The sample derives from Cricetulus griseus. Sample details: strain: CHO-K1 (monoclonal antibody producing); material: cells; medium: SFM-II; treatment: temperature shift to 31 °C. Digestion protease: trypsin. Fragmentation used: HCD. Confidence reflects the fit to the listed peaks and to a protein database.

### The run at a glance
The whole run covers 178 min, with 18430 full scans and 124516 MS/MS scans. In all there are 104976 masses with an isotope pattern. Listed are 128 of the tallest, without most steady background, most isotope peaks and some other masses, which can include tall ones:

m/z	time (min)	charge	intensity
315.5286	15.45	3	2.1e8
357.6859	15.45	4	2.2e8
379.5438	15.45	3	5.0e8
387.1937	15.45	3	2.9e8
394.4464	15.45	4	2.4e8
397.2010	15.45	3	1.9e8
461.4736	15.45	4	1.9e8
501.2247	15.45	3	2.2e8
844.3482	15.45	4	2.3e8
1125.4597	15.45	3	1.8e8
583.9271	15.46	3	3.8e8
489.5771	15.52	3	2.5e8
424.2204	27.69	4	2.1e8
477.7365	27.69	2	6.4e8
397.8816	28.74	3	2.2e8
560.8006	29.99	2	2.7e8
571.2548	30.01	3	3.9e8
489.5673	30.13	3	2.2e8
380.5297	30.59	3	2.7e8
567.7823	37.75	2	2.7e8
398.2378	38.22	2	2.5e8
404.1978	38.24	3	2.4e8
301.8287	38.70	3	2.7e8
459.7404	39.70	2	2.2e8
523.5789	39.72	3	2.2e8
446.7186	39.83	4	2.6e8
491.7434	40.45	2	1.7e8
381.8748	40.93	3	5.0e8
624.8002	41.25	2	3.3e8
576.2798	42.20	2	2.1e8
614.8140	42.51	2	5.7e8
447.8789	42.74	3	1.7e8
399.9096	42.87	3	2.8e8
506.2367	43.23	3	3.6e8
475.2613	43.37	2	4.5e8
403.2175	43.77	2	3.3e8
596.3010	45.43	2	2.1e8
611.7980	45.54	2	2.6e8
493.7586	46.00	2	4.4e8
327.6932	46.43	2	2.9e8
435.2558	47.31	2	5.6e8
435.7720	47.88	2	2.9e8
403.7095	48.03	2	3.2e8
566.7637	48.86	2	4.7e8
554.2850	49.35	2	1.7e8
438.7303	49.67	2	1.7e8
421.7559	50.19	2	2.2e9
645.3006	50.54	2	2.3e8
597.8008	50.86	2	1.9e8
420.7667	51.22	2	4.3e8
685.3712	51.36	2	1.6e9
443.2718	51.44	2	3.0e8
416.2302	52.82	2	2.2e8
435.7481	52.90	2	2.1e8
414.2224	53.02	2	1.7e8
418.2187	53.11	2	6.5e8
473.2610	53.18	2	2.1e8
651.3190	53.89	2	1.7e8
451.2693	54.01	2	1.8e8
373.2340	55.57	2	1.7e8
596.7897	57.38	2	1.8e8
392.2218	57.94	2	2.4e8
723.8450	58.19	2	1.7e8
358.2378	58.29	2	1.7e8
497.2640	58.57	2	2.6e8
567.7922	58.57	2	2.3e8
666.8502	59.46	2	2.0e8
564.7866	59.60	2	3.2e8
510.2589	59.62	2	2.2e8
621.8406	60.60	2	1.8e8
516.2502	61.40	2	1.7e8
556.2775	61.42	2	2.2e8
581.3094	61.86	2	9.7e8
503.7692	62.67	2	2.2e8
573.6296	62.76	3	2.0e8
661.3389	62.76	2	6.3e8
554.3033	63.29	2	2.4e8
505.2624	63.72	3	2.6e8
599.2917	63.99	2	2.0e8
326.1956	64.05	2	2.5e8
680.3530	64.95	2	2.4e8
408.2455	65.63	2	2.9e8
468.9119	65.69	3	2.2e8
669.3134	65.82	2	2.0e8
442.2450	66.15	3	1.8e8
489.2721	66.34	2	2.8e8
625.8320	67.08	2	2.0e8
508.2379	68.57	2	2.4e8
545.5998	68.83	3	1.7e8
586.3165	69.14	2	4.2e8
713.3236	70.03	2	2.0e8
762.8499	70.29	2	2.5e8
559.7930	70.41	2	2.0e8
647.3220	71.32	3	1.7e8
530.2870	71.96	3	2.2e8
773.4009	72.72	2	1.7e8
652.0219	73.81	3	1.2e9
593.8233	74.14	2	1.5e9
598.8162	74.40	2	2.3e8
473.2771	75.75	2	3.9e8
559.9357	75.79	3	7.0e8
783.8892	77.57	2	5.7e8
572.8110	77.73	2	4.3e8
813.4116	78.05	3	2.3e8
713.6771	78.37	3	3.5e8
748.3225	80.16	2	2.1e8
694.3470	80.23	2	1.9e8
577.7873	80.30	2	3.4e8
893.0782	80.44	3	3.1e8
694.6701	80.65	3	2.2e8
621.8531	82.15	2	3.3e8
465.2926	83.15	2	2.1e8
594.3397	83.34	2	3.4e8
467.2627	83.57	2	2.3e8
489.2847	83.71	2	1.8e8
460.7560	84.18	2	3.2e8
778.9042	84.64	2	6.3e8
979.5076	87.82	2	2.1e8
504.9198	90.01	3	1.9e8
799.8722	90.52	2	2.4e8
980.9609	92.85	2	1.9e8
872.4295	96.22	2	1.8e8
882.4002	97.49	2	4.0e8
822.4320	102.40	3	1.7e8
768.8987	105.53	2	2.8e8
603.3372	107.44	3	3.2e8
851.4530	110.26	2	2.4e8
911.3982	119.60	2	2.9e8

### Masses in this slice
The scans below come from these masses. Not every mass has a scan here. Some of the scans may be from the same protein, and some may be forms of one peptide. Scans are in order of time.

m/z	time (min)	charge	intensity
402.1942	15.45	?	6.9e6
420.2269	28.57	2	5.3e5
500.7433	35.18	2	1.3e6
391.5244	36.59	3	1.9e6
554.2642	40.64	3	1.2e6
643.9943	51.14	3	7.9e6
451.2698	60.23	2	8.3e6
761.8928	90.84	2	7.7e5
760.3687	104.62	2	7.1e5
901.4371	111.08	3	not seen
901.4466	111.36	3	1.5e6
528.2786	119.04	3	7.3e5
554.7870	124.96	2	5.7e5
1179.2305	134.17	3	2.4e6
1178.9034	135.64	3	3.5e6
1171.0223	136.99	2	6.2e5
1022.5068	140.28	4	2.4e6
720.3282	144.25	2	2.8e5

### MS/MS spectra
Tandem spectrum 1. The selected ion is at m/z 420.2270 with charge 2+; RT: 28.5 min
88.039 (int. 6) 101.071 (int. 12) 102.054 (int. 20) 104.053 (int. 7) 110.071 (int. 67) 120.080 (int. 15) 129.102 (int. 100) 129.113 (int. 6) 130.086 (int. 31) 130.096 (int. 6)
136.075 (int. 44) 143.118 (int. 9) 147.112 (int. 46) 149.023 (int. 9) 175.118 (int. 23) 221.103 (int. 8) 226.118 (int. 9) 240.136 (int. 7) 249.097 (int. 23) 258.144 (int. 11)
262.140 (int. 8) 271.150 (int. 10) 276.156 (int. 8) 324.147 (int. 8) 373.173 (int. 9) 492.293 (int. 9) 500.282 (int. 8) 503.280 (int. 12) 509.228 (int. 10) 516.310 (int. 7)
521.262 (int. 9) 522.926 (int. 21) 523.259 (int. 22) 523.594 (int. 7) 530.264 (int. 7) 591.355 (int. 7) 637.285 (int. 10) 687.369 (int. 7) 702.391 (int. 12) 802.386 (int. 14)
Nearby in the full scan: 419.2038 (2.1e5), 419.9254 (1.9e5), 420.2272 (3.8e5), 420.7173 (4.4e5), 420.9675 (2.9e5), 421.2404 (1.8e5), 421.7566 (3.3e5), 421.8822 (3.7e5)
Candidate: HWGQIAK
Est. probability: 98%
Protein: Lipase (Lipa, G3HQY6)
Fragment annotation: y1 (147.11) | y5 (516.31) | y6 (702.39) | b2 (324.15) | b4 (509.23) | y1-18 (129.10) | y1-17 (130.09) | imm(Q) (101.07) | imm(H) (110.07)

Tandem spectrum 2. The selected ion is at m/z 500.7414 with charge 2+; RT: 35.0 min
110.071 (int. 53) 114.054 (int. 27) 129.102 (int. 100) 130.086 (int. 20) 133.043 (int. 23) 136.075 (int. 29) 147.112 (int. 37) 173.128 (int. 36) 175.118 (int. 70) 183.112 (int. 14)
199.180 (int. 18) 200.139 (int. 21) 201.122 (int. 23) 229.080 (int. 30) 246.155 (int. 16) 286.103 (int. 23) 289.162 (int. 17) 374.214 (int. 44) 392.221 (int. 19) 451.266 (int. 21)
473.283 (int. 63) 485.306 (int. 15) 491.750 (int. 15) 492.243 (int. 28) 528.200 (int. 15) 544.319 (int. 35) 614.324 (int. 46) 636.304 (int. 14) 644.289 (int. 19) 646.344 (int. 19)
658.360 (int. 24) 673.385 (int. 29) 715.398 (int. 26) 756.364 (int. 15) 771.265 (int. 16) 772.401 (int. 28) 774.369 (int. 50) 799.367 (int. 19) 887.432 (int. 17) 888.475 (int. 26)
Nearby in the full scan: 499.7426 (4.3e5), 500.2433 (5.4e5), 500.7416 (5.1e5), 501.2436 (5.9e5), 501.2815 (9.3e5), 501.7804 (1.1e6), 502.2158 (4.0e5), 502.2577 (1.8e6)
Candidate: (+42.01)-ADGGNAVQAR
Est. probability: 99%
Protein: D-aminoacyl-tRNA deacylase 2 (Dtd2, G3IJD6)
Fragment annotation: y1 (175.12) | y2 (246.16) | y3 (374.21) | y4 (473.28) | y5 (544.32) | y6 (658.36) | y8 (772.40) | y9 (887.43) | b1 (114.05) | b2 (229.08) | b3 (286.10) | b6 (528.20)

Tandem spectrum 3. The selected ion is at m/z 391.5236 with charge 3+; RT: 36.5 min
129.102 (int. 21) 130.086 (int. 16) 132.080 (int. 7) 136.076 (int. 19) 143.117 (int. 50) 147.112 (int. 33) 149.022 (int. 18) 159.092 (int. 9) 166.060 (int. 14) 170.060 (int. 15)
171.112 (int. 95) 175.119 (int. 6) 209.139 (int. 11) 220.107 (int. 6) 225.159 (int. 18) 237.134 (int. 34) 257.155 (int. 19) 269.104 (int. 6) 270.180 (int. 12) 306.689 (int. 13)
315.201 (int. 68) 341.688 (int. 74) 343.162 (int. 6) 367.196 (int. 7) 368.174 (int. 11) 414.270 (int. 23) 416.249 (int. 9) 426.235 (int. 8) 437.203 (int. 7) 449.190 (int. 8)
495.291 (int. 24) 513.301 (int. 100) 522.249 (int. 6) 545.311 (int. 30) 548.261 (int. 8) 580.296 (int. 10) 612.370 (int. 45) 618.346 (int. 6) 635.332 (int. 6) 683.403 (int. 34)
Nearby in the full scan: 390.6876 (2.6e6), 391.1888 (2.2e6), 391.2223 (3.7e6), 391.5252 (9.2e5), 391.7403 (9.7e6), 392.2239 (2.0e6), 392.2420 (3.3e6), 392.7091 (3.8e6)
Candidate: WLSTHVC(+57.02)NR
Est. probability: 90%
Protein: Lipase (Lipa, G3HQY6)
Fragment annotation: y1 (175.12) | y3 (449.19) | y4 (548.26) | y5^2 (343.16) | y7^2 (437.20) | imm(W) (159.09)
Probable second peptide in the scan: VAVPTPAK [z=2] - y1 (147.11) | b2 (171.11) | b3 (270.18) | y3 (315.20) | y4 (416.25) | y5 (513.30) | y6 (612.37) | y7 (683.40)

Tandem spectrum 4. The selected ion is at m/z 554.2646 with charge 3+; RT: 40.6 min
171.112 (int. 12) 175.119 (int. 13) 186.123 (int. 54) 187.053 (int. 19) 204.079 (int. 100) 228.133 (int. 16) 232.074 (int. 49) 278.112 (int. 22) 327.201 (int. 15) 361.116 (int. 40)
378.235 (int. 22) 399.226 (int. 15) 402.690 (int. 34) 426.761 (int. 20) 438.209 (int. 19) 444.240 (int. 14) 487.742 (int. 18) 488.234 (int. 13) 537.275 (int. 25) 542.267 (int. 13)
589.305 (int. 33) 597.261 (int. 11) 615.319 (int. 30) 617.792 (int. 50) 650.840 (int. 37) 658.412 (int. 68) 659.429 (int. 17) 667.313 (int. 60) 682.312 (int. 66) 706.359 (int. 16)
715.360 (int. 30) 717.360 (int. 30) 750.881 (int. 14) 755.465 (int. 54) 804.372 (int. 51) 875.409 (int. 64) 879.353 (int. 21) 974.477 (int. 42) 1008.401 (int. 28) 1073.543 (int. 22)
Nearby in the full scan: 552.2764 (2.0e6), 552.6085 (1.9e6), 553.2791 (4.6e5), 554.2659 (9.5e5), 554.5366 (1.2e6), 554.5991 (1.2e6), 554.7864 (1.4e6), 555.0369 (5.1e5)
Candidate: C(+57.02)AEAGVVVAHGTYGNR
Est. probability: 99%
Protein: D-aminoacyl-tRNA deacylase 2 (Dtd2, G3IJD6)
Fragment annotation: y1 (175.12) | y6 (667.31) | y7 (804.37) | y7^2 (402.69) | y8 (875.41) | y8^2 (438.21) | y9 (974.48) | y9^2 (487.74) | y10 (1073.54) | y10^2 (537.28) | y12^2 (615.32) | y13^2 (650.84) | y14^2 (715.36) | y15^2 (750.88) | b2 (232.07) | b3 (361.12) | y14-18^2 (706.36) | a2 (204.08) | internal VA (171.11) | internal AGV (228.13) | internal AGVV (327.20)

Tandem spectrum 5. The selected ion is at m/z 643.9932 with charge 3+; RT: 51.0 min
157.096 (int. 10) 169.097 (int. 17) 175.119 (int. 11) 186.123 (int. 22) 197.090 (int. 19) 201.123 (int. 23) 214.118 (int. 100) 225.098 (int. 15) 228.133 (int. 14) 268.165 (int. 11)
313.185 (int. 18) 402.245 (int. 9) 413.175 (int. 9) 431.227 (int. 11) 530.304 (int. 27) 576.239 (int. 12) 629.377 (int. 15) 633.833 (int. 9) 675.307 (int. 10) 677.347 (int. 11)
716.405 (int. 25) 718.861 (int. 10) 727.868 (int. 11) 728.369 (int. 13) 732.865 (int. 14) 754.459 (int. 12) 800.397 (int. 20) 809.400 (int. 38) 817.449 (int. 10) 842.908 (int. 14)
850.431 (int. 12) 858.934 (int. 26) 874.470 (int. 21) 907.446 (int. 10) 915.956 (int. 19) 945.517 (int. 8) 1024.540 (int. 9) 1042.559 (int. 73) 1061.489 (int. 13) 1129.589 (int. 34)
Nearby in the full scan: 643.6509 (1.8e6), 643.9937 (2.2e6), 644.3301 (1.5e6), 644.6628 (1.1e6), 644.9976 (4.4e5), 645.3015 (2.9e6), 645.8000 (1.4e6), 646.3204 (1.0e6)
Candidate: VNVYTSHSPAGTSVQNLR
Est. probability: 99%
Protein: Lipase (Lipa, G3HQY6)
Fragment annotation: y1 (175.12) | y3 (402.25) | y4 (530.30) | y5 (629.38) | y6 (716.41) | y7 (817.45) | y8 (874.47) | y9 (945.52) | y10 (1042.56) | y11 (1129.59) | y12^2 (633.83) | y13^2 (677.35) | y14^2 (727.87) | y15^2 (809.40) | y16^2 (858.93) | y17^2 (915.96) | b2 (214.12) | b3 (313.19) | y10-18 (1024.54) | y14-18^2 (718.86) | y15-18^2 (800.40) | y16-17^2 (850.43) | y17-17^2 (907.45) | b2-17 (197.09) | a2 (186.12) | internal PA (169.10) | internal SH (225.10) | internal VQ (228.13) | internal TSHS (413.18) | y14^2 isotope (728.37)

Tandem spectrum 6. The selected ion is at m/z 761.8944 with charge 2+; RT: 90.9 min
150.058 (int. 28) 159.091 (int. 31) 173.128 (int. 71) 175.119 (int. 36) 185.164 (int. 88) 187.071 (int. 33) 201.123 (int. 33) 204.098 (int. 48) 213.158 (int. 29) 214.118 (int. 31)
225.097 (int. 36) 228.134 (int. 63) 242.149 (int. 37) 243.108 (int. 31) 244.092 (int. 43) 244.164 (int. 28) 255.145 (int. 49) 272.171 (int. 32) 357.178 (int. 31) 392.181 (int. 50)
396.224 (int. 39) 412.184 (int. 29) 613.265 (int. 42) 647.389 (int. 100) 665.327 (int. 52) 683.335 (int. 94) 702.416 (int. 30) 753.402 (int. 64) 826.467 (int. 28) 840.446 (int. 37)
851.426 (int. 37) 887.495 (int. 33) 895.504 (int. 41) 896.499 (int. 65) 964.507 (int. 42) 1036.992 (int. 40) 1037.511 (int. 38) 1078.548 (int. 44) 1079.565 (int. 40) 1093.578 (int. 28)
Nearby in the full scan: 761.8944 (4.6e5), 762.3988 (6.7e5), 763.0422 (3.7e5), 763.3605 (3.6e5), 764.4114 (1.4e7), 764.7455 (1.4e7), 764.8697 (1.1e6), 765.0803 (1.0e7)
Candidate: APGEQTVPALNLQNA
Est. probability: 90%
Protein: FACT complex subunit (Supt16h, A0A8C2M120)
Fragment annotation: y2 (204.10) | y8 (840.45) | b7 (683.34) | b9 (851.43) | b10 (964.51) | b11 (1078.55) | y2-17 (187.07) | b7-18 (665.33) | internal PALN (396.22) | internal PGEQ (412.18)

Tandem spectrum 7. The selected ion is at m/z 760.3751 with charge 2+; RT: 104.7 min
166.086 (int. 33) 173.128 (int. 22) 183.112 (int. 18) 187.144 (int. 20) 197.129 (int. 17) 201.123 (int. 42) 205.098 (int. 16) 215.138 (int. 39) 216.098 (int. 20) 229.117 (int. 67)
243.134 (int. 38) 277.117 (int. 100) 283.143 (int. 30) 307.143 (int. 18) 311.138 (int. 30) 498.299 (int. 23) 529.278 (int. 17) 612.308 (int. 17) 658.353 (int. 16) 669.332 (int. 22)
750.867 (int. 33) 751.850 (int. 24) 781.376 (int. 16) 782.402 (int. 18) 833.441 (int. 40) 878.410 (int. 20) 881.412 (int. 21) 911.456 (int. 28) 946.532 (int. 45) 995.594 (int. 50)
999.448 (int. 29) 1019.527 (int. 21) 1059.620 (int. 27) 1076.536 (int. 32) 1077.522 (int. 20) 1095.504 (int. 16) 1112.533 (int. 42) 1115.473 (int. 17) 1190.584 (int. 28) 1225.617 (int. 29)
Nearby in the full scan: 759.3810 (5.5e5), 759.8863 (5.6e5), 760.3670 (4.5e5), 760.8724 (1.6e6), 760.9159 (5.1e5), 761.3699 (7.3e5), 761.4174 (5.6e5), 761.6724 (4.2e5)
Candidate: LDTNGPYTHLIEF
Est. probability: 99%
Protein: D-aminoacyl-tRNA deacylase 2 (Dtd2, G3IJD6)
Fragment annotation: y1 (166.09) | y5 (658.35) | y9 (1076.54) | y10 (1190.58) | b2 (229.12) | b9 (999.45) | b10 (1112.53) | b11 (1225.62) | y2-18 (277.12) | b10-17 (1095.50) | a2 (201.12) | internal IE-28 (215.14) | internal TN (216.10) | internal IE (243.13) | internal PYTHL (612.31)

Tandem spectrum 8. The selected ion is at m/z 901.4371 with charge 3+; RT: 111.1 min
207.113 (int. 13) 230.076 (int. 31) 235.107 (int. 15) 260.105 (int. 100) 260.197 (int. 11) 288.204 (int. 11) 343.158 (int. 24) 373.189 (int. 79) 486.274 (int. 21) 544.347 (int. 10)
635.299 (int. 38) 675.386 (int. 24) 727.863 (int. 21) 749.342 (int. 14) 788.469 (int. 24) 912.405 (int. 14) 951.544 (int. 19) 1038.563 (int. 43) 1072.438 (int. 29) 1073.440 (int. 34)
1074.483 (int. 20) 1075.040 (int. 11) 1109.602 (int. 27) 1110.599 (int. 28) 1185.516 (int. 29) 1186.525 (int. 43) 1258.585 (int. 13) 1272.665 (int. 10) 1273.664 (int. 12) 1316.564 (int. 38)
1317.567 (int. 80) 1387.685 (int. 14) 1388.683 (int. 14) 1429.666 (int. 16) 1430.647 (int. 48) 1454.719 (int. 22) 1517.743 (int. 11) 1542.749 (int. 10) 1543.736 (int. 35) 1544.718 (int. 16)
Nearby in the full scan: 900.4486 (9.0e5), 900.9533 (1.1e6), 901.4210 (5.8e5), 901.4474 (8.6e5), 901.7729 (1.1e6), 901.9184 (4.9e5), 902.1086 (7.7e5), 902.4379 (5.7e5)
Candidate: NDIKPAFGTNQEDYASYIMNGIIK
Est. probability: 90%
Protein: Vesicle-fusing ATPase (NSF, P18708)
Fragment annotation: y2 (260.20) | y5 (544.35) | y6 (675.39) | y7 (788.47) | y8 (951.54) | y9 (1038.56) | y10 (1109.60) | y11 (1272.67) | y12 (1387.69) | b2 (230.08) | b3 (343.16) | b13 (1430.65) | internal PAFG (373.19) | y10 isotope (1110.60) | y11 isotope (1273.66) | y12 isotope (1388.68)

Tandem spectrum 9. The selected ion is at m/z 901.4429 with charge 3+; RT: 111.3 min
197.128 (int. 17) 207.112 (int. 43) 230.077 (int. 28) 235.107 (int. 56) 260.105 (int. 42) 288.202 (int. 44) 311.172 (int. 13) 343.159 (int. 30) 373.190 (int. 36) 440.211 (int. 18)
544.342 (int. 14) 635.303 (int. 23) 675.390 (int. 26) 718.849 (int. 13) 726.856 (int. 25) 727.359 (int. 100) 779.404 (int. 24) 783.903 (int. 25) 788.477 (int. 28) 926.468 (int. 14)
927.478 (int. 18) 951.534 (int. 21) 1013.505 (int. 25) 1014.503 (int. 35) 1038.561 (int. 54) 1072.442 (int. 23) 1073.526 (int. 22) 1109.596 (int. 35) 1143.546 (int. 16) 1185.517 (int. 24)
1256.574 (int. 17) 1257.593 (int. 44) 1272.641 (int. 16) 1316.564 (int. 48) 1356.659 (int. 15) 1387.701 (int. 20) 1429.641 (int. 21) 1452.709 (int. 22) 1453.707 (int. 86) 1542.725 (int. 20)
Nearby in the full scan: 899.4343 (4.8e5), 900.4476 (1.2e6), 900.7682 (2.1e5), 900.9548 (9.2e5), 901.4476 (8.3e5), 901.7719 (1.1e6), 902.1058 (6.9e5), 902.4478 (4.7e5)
The same precursor as scan 8 and at about the same time. The peaks in common include that scan's y5, y6, y7, y8, y9, y10, y11 and y12.
Candidate: NDIKPAFGTNQEDYASYIMNGIIK
Est. probability: 90%
Protein: Vesicle-fusing ATPase (NSF, P18708)
Fragment annotation: y5 (544.34) | y6 (675.39) | y7 (788.48) | y8 (951.53) | y9 (1038.56) | y10 (1109.60) | y11 (1272.64) | y12 (1387.70) | b2 (230.08) | b3 (343.16) | b6-18^2 (311.17) | b9-18 (926.47)

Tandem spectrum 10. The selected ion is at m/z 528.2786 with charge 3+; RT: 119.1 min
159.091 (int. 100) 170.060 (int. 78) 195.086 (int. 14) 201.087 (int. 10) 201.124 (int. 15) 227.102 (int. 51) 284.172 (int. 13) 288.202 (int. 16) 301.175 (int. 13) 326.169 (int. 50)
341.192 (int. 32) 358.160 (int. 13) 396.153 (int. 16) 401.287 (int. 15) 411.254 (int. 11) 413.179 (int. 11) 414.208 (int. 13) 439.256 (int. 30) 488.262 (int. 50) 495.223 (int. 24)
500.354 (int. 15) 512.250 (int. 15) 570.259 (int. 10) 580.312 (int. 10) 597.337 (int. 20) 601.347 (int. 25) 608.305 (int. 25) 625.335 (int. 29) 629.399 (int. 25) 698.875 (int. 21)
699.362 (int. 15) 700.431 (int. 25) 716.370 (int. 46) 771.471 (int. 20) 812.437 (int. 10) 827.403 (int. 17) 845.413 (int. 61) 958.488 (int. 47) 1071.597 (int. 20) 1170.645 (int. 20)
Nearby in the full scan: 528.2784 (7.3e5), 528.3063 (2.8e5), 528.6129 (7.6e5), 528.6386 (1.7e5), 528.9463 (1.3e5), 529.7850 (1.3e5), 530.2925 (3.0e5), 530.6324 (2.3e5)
Candidate: WPEVIIEDLFGHK
Est. probability: 99%
Protein: Lipase (Lipa, G3HQY6)
Fragment annotation: y2 (284.17) | y3 (341.19) | y4 (488.26) | y5 (601.35) | y5^2 (301.18) | y6 (716.37) | y7 (845.41) | y8 (958.49) | y9 (1071.60) | y10 (1170.65) | y12^2 (698.88) | b3 (413.18) | b4 (512.25) | b5 (625.34) | y7-18 (827.40) | y7-18^2 (414.21) | a5 (597.34) | internal GH (195.09) | internal PE (227.10) | internal PEV (326.17) | internal IED (358.16) | internal PEVI (439.26) | imm(W) (159.09)

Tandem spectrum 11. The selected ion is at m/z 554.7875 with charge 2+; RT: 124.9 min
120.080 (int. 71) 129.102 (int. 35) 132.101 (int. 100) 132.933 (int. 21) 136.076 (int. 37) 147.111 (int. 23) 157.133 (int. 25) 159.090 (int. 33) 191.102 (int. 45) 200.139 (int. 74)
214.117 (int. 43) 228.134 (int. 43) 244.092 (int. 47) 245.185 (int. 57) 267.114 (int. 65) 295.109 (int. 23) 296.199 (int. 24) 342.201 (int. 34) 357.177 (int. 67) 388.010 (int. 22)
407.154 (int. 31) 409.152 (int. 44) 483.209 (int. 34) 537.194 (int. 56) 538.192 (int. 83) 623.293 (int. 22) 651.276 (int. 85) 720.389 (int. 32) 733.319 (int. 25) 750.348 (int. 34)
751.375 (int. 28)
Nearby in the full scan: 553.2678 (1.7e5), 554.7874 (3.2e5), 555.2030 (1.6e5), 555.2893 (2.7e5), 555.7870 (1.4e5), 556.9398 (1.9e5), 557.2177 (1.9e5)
Candidate: MYNEIVNLL
Est. probability: 99%
Protein: Lipase (Lipa, G3HQY6)
Fragment annotation: y1 (132.10) | y2 (245.19) | b2 (295.11) | b3 (409.15) | b4 (538.19) | b5 (651.28) | b6 (750.35) | y3-17 (342.20) | b6-17 (733.32) | a2 (267.11) | internal NL-28 (200.14) | internal VN (214.12) | internal NL (228.13) | internal NE (244.09) | internal NEI (357.18) | internal YNE (407.15) | imm(Y) (136.08)

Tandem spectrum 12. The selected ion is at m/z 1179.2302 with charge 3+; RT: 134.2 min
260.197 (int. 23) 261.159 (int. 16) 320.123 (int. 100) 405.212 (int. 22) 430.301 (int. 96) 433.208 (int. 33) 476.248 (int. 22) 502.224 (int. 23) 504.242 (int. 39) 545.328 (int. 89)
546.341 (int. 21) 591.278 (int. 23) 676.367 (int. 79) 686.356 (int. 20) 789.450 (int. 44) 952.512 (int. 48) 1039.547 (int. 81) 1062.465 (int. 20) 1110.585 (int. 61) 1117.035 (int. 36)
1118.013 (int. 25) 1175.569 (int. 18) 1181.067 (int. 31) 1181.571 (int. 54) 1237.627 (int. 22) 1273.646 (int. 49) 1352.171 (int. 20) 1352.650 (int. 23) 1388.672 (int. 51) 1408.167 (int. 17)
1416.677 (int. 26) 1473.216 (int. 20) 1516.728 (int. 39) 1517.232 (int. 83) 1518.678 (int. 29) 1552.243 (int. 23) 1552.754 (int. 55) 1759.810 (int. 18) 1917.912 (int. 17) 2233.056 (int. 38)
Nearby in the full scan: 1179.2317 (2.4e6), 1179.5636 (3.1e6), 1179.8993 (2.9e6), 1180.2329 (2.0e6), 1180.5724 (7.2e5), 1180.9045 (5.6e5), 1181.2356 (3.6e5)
Candidate: GDFLASLENDIKPAFGTNQEDYASYIMN(+0.98)GIIK
Est. probability: 99%
Protein: Vesicle-fusing ATPase (NSF, P18708)
Fragment annotation: y2 (260.20) | y4 (430.30) | y5 (545.33) | y6 (676.37) | y7 (789.45) | y8 (952.51) | y9 (1039.55) | y10 (1110.59) | y11 (1273.65) | y12 (1388.67) | y15 (1759.81) | y17 (1917.91) | y20 (2233.06) | y20^2 (1117.04) | y21^2 (1181.07) | y22^2 (1237.63) | y24^2 (1352.17) | y25^2 (1416.68) | y26^2 (1473.22) | y27^2 (1516.73) | y28^2 (1552.24) | b3 (320.12) | b4 (433.21) | b5 (504.24) | b6 (591.28) | b10 (1062.47) | b11 (1175.57) | y25-17^2 (1408.17) | b7-18 (686.36) | a4 (405.21) | a5 (476.25) | internal FL (261.16) | y21^2 isotope (1181.57) | y27^2 isotope (1517.23) | y28^2 isotope (1552.75)

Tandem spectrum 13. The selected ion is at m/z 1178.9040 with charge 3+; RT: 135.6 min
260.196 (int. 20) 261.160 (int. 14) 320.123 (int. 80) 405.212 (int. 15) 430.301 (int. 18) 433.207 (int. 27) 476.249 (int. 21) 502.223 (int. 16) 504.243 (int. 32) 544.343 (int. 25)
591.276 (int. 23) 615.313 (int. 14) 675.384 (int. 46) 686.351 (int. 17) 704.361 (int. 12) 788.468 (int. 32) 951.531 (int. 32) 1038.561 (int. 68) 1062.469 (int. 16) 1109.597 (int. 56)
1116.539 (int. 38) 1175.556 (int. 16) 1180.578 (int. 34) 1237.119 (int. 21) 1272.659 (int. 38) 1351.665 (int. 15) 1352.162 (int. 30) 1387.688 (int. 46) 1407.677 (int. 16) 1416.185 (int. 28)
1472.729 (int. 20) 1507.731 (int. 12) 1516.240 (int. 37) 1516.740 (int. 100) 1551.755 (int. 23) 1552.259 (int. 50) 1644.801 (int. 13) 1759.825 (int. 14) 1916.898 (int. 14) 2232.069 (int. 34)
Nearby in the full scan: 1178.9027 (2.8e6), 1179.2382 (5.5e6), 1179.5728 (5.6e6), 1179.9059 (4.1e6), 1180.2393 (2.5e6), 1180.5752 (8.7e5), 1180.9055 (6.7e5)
Compared with scan 12, the neutral mass is about 0.98 Da lighter. Recurring here: scan 12's b3, b4, b5, b6, b10, b11, y2 and y4. Moved by the same mass: that scan's y5 to 544.34, y6 to 675.38, y7 to 788.47, y8 to 951.53, y9 to 1038.56.
Candidate: GDFLASLENDIKPAFGTNQEDYASYIMNGIIK
Est. probability: 99%
Protein: Vesicle-fusing ATPase (NSF, P18708)
Fragment annotation: y2 (260.20) | y4 (430.30) | y5 (544.34) | y6 (675.38) | y7 (788.47) | y8 (951.53) | y9 (1038.56) | y10 (1109.60) | y11 (1272.66) | y12 (1387.69) | y13 (1516.74) | y14 (1644.80) | y17 (1916.90) | y20 (2232.07) | y20^2 (1116.54) | y21^2 (1180.58) | y22^2 (1237.12) | y24^2 (1351.67) | y25^2 (1416.19) | y26^2 (1472.73) | y27^2 (1516.24) | y28^2 (1551.76) | b3 (320.12) | b4 (433.21) | b5 (504.24) | b6 (591.28) | b7 (704.36) | b10 (1062.47) | b11 (1175.56) | y25-17^2 (1407.68) | y27-17^2 (1507.73) | b7-18 (686.35) | a4 (405.21) | a5 (476.25) | internal FL (261.16) | y24^2 isotope (1352.16) | y28^2 isotope (1552.26)

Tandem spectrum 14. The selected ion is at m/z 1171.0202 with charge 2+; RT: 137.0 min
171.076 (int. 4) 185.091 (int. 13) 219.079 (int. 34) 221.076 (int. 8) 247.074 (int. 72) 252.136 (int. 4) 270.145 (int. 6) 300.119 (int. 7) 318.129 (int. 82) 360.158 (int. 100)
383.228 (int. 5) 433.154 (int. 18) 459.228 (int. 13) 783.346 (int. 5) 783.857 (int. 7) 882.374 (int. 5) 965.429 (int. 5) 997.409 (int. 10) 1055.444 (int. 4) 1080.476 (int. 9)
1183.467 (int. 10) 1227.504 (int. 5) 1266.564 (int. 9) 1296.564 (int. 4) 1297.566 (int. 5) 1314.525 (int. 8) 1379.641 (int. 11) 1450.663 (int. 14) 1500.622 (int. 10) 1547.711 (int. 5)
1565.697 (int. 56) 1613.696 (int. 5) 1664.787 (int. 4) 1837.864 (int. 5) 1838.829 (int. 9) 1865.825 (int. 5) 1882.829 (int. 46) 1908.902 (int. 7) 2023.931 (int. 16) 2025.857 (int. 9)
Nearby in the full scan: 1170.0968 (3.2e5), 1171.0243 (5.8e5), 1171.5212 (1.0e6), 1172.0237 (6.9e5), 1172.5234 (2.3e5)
Candidate: DMLVPTALWSGDHDWLADPSD
Est. probability: 99%
Protein: Lipase (Lipa, G3HQY6)
Fragment annotation: y2 (221.08) | y3 (318.13) | y4 (433.15) | y9 (1055.44) | y11 (1227.50) | y12 (1314.53) | y13 (1500.62) | y14 (1613.70) | y17 (1882.83) | b2 (247.07) | b3 (360.16) | b4 (459.23) | b16 (1837.86) | b17 (1908.90) | b18 (2023.93) | y3-18 (300.12) | a2 (219.08) | internal PS (185.09) | internal PTA-18 (252.14) | internal PTA (270.15) | internal PTAL (383.23)

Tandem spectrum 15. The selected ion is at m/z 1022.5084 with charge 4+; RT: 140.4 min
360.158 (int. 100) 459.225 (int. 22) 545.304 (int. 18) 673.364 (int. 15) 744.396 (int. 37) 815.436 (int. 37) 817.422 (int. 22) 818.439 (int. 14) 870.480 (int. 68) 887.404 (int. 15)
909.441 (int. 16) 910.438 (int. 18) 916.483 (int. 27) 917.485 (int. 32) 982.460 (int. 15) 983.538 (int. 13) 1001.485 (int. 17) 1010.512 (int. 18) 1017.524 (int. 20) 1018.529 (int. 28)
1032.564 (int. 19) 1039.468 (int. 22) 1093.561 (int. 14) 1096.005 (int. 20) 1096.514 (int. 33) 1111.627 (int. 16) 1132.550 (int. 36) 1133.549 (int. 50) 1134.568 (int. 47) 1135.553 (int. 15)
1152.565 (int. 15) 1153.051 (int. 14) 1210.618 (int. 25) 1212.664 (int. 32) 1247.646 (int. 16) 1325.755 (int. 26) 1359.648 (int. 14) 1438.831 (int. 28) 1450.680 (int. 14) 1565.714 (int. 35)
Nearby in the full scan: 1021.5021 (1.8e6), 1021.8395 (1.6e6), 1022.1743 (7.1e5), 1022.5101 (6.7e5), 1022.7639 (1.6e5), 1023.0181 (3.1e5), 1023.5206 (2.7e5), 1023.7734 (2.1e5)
Candidate: DMLVPTALWSGDHDWLADPSDVNILLTQIPNLVYHK
Est. probability: 60%
Protein: Lipase (Lipa, G3HQY6), if the peptide is right
Fragment annotation: y7 (870.48) | y9 (1111.63) | y10 (1212.66) | y11 (1325.76) | y12 (1438.83) | y18^2 (1032.56) | b3 (360.16) | b4 (459.23) | b16-18^2 (910.44)

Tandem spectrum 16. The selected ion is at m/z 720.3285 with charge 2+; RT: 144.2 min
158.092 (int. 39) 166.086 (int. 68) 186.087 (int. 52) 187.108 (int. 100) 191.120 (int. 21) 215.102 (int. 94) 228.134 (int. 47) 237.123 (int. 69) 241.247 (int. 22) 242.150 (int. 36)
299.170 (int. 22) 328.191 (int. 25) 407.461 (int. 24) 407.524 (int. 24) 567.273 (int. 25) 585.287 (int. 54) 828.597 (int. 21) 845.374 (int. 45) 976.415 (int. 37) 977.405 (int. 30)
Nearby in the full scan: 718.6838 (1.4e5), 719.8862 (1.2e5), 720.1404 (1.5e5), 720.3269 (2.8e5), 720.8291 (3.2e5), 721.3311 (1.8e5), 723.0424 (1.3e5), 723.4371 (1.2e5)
Candidate: DVLQEMEMLNAF
Est. probability: 99%
Protein: Vesicle-fusing ATPase (NSF, P18708)
Fragment annotation: y1 (166.09) | y2 (237.12) | b2 (215.10) | b5 (585.29) | b7 (845.37) | b8 (976.42) | b5-18 (567.27) | a2 (187.11) | internal NA-28 (158.09) | internal NA (186.09) | internal LN (228.13) | internal LQ (242.15) | internal LNA (299.17)

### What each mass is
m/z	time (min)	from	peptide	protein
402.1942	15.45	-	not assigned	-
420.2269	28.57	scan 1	HWGQIAK	Lipa
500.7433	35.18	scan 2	(+42.01)-ADGGNAVQAR	Dtd2
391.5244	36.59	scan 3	WLSTHVC(+57.02)NR	Lipa
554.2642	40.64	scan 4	C(+57.02)AEAGVVVAHGTYGNR	Dtd2
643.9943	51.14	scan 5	VNVYTSHSPAGTSVQNLR	Lipa
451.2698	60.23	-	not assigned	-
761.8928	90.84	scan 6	APGEQTVPALNLQNA	Supt16h
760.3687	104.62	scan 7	LDTNGPYTHLIEF	Dtd2
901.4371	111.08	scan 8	NDIKPAFGTNQEDYASYIMNGIIK	NSF
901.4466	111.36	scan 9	NDIKPAFGTNQEDYASYIMNGIIK	NSF
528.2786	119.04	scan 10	WPEVIIEDLFGHK	Lipa
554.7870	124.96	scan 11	MYNEIVNLL	Lipa
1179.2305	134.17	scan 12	GDFLASLENDIKPAFGTNQEDYASYIMN(+0.98)GIIK	NSF
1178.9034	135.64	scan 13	GDFLASLENDIKPAFGTNQEDYASYIMNGIIK	NSF
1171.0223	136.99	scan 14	DMLVPTALWSGDHDWLADPSD	Lipa
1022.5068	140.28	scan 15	DMLVPTALWSGDHDWLADPSDVNILLTQIPNLVYHK (uncertain)	Lipa, if the peptide is right
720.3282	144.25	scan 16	DVLQEMEMLNAF	NSF

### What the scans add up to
- Scans 1, 3, 5, 10, 11 and 14: 6 peptides of Lipase (Lipa, G3HQY6). These scans cover residues 217-229, 240-248, 275-299, 330-350 and 385-393 of its 397 residues. Scan 15 may belong here too.
- Scans 2, 4 and 7: 3 peptides of D-aminoacyl-tRNA deacylase 2 (Dtd2, G3IJD6). These scans cover residues 2-11, 136-151 and 156-168 of its 168 residues.
- Scans 8, 9, 12, 13 and 16: 3 peptides of Vesicle-fusing ATPase (NSF, P18708). These scans cover residues 478-509 and 650-661 of its 744 residues.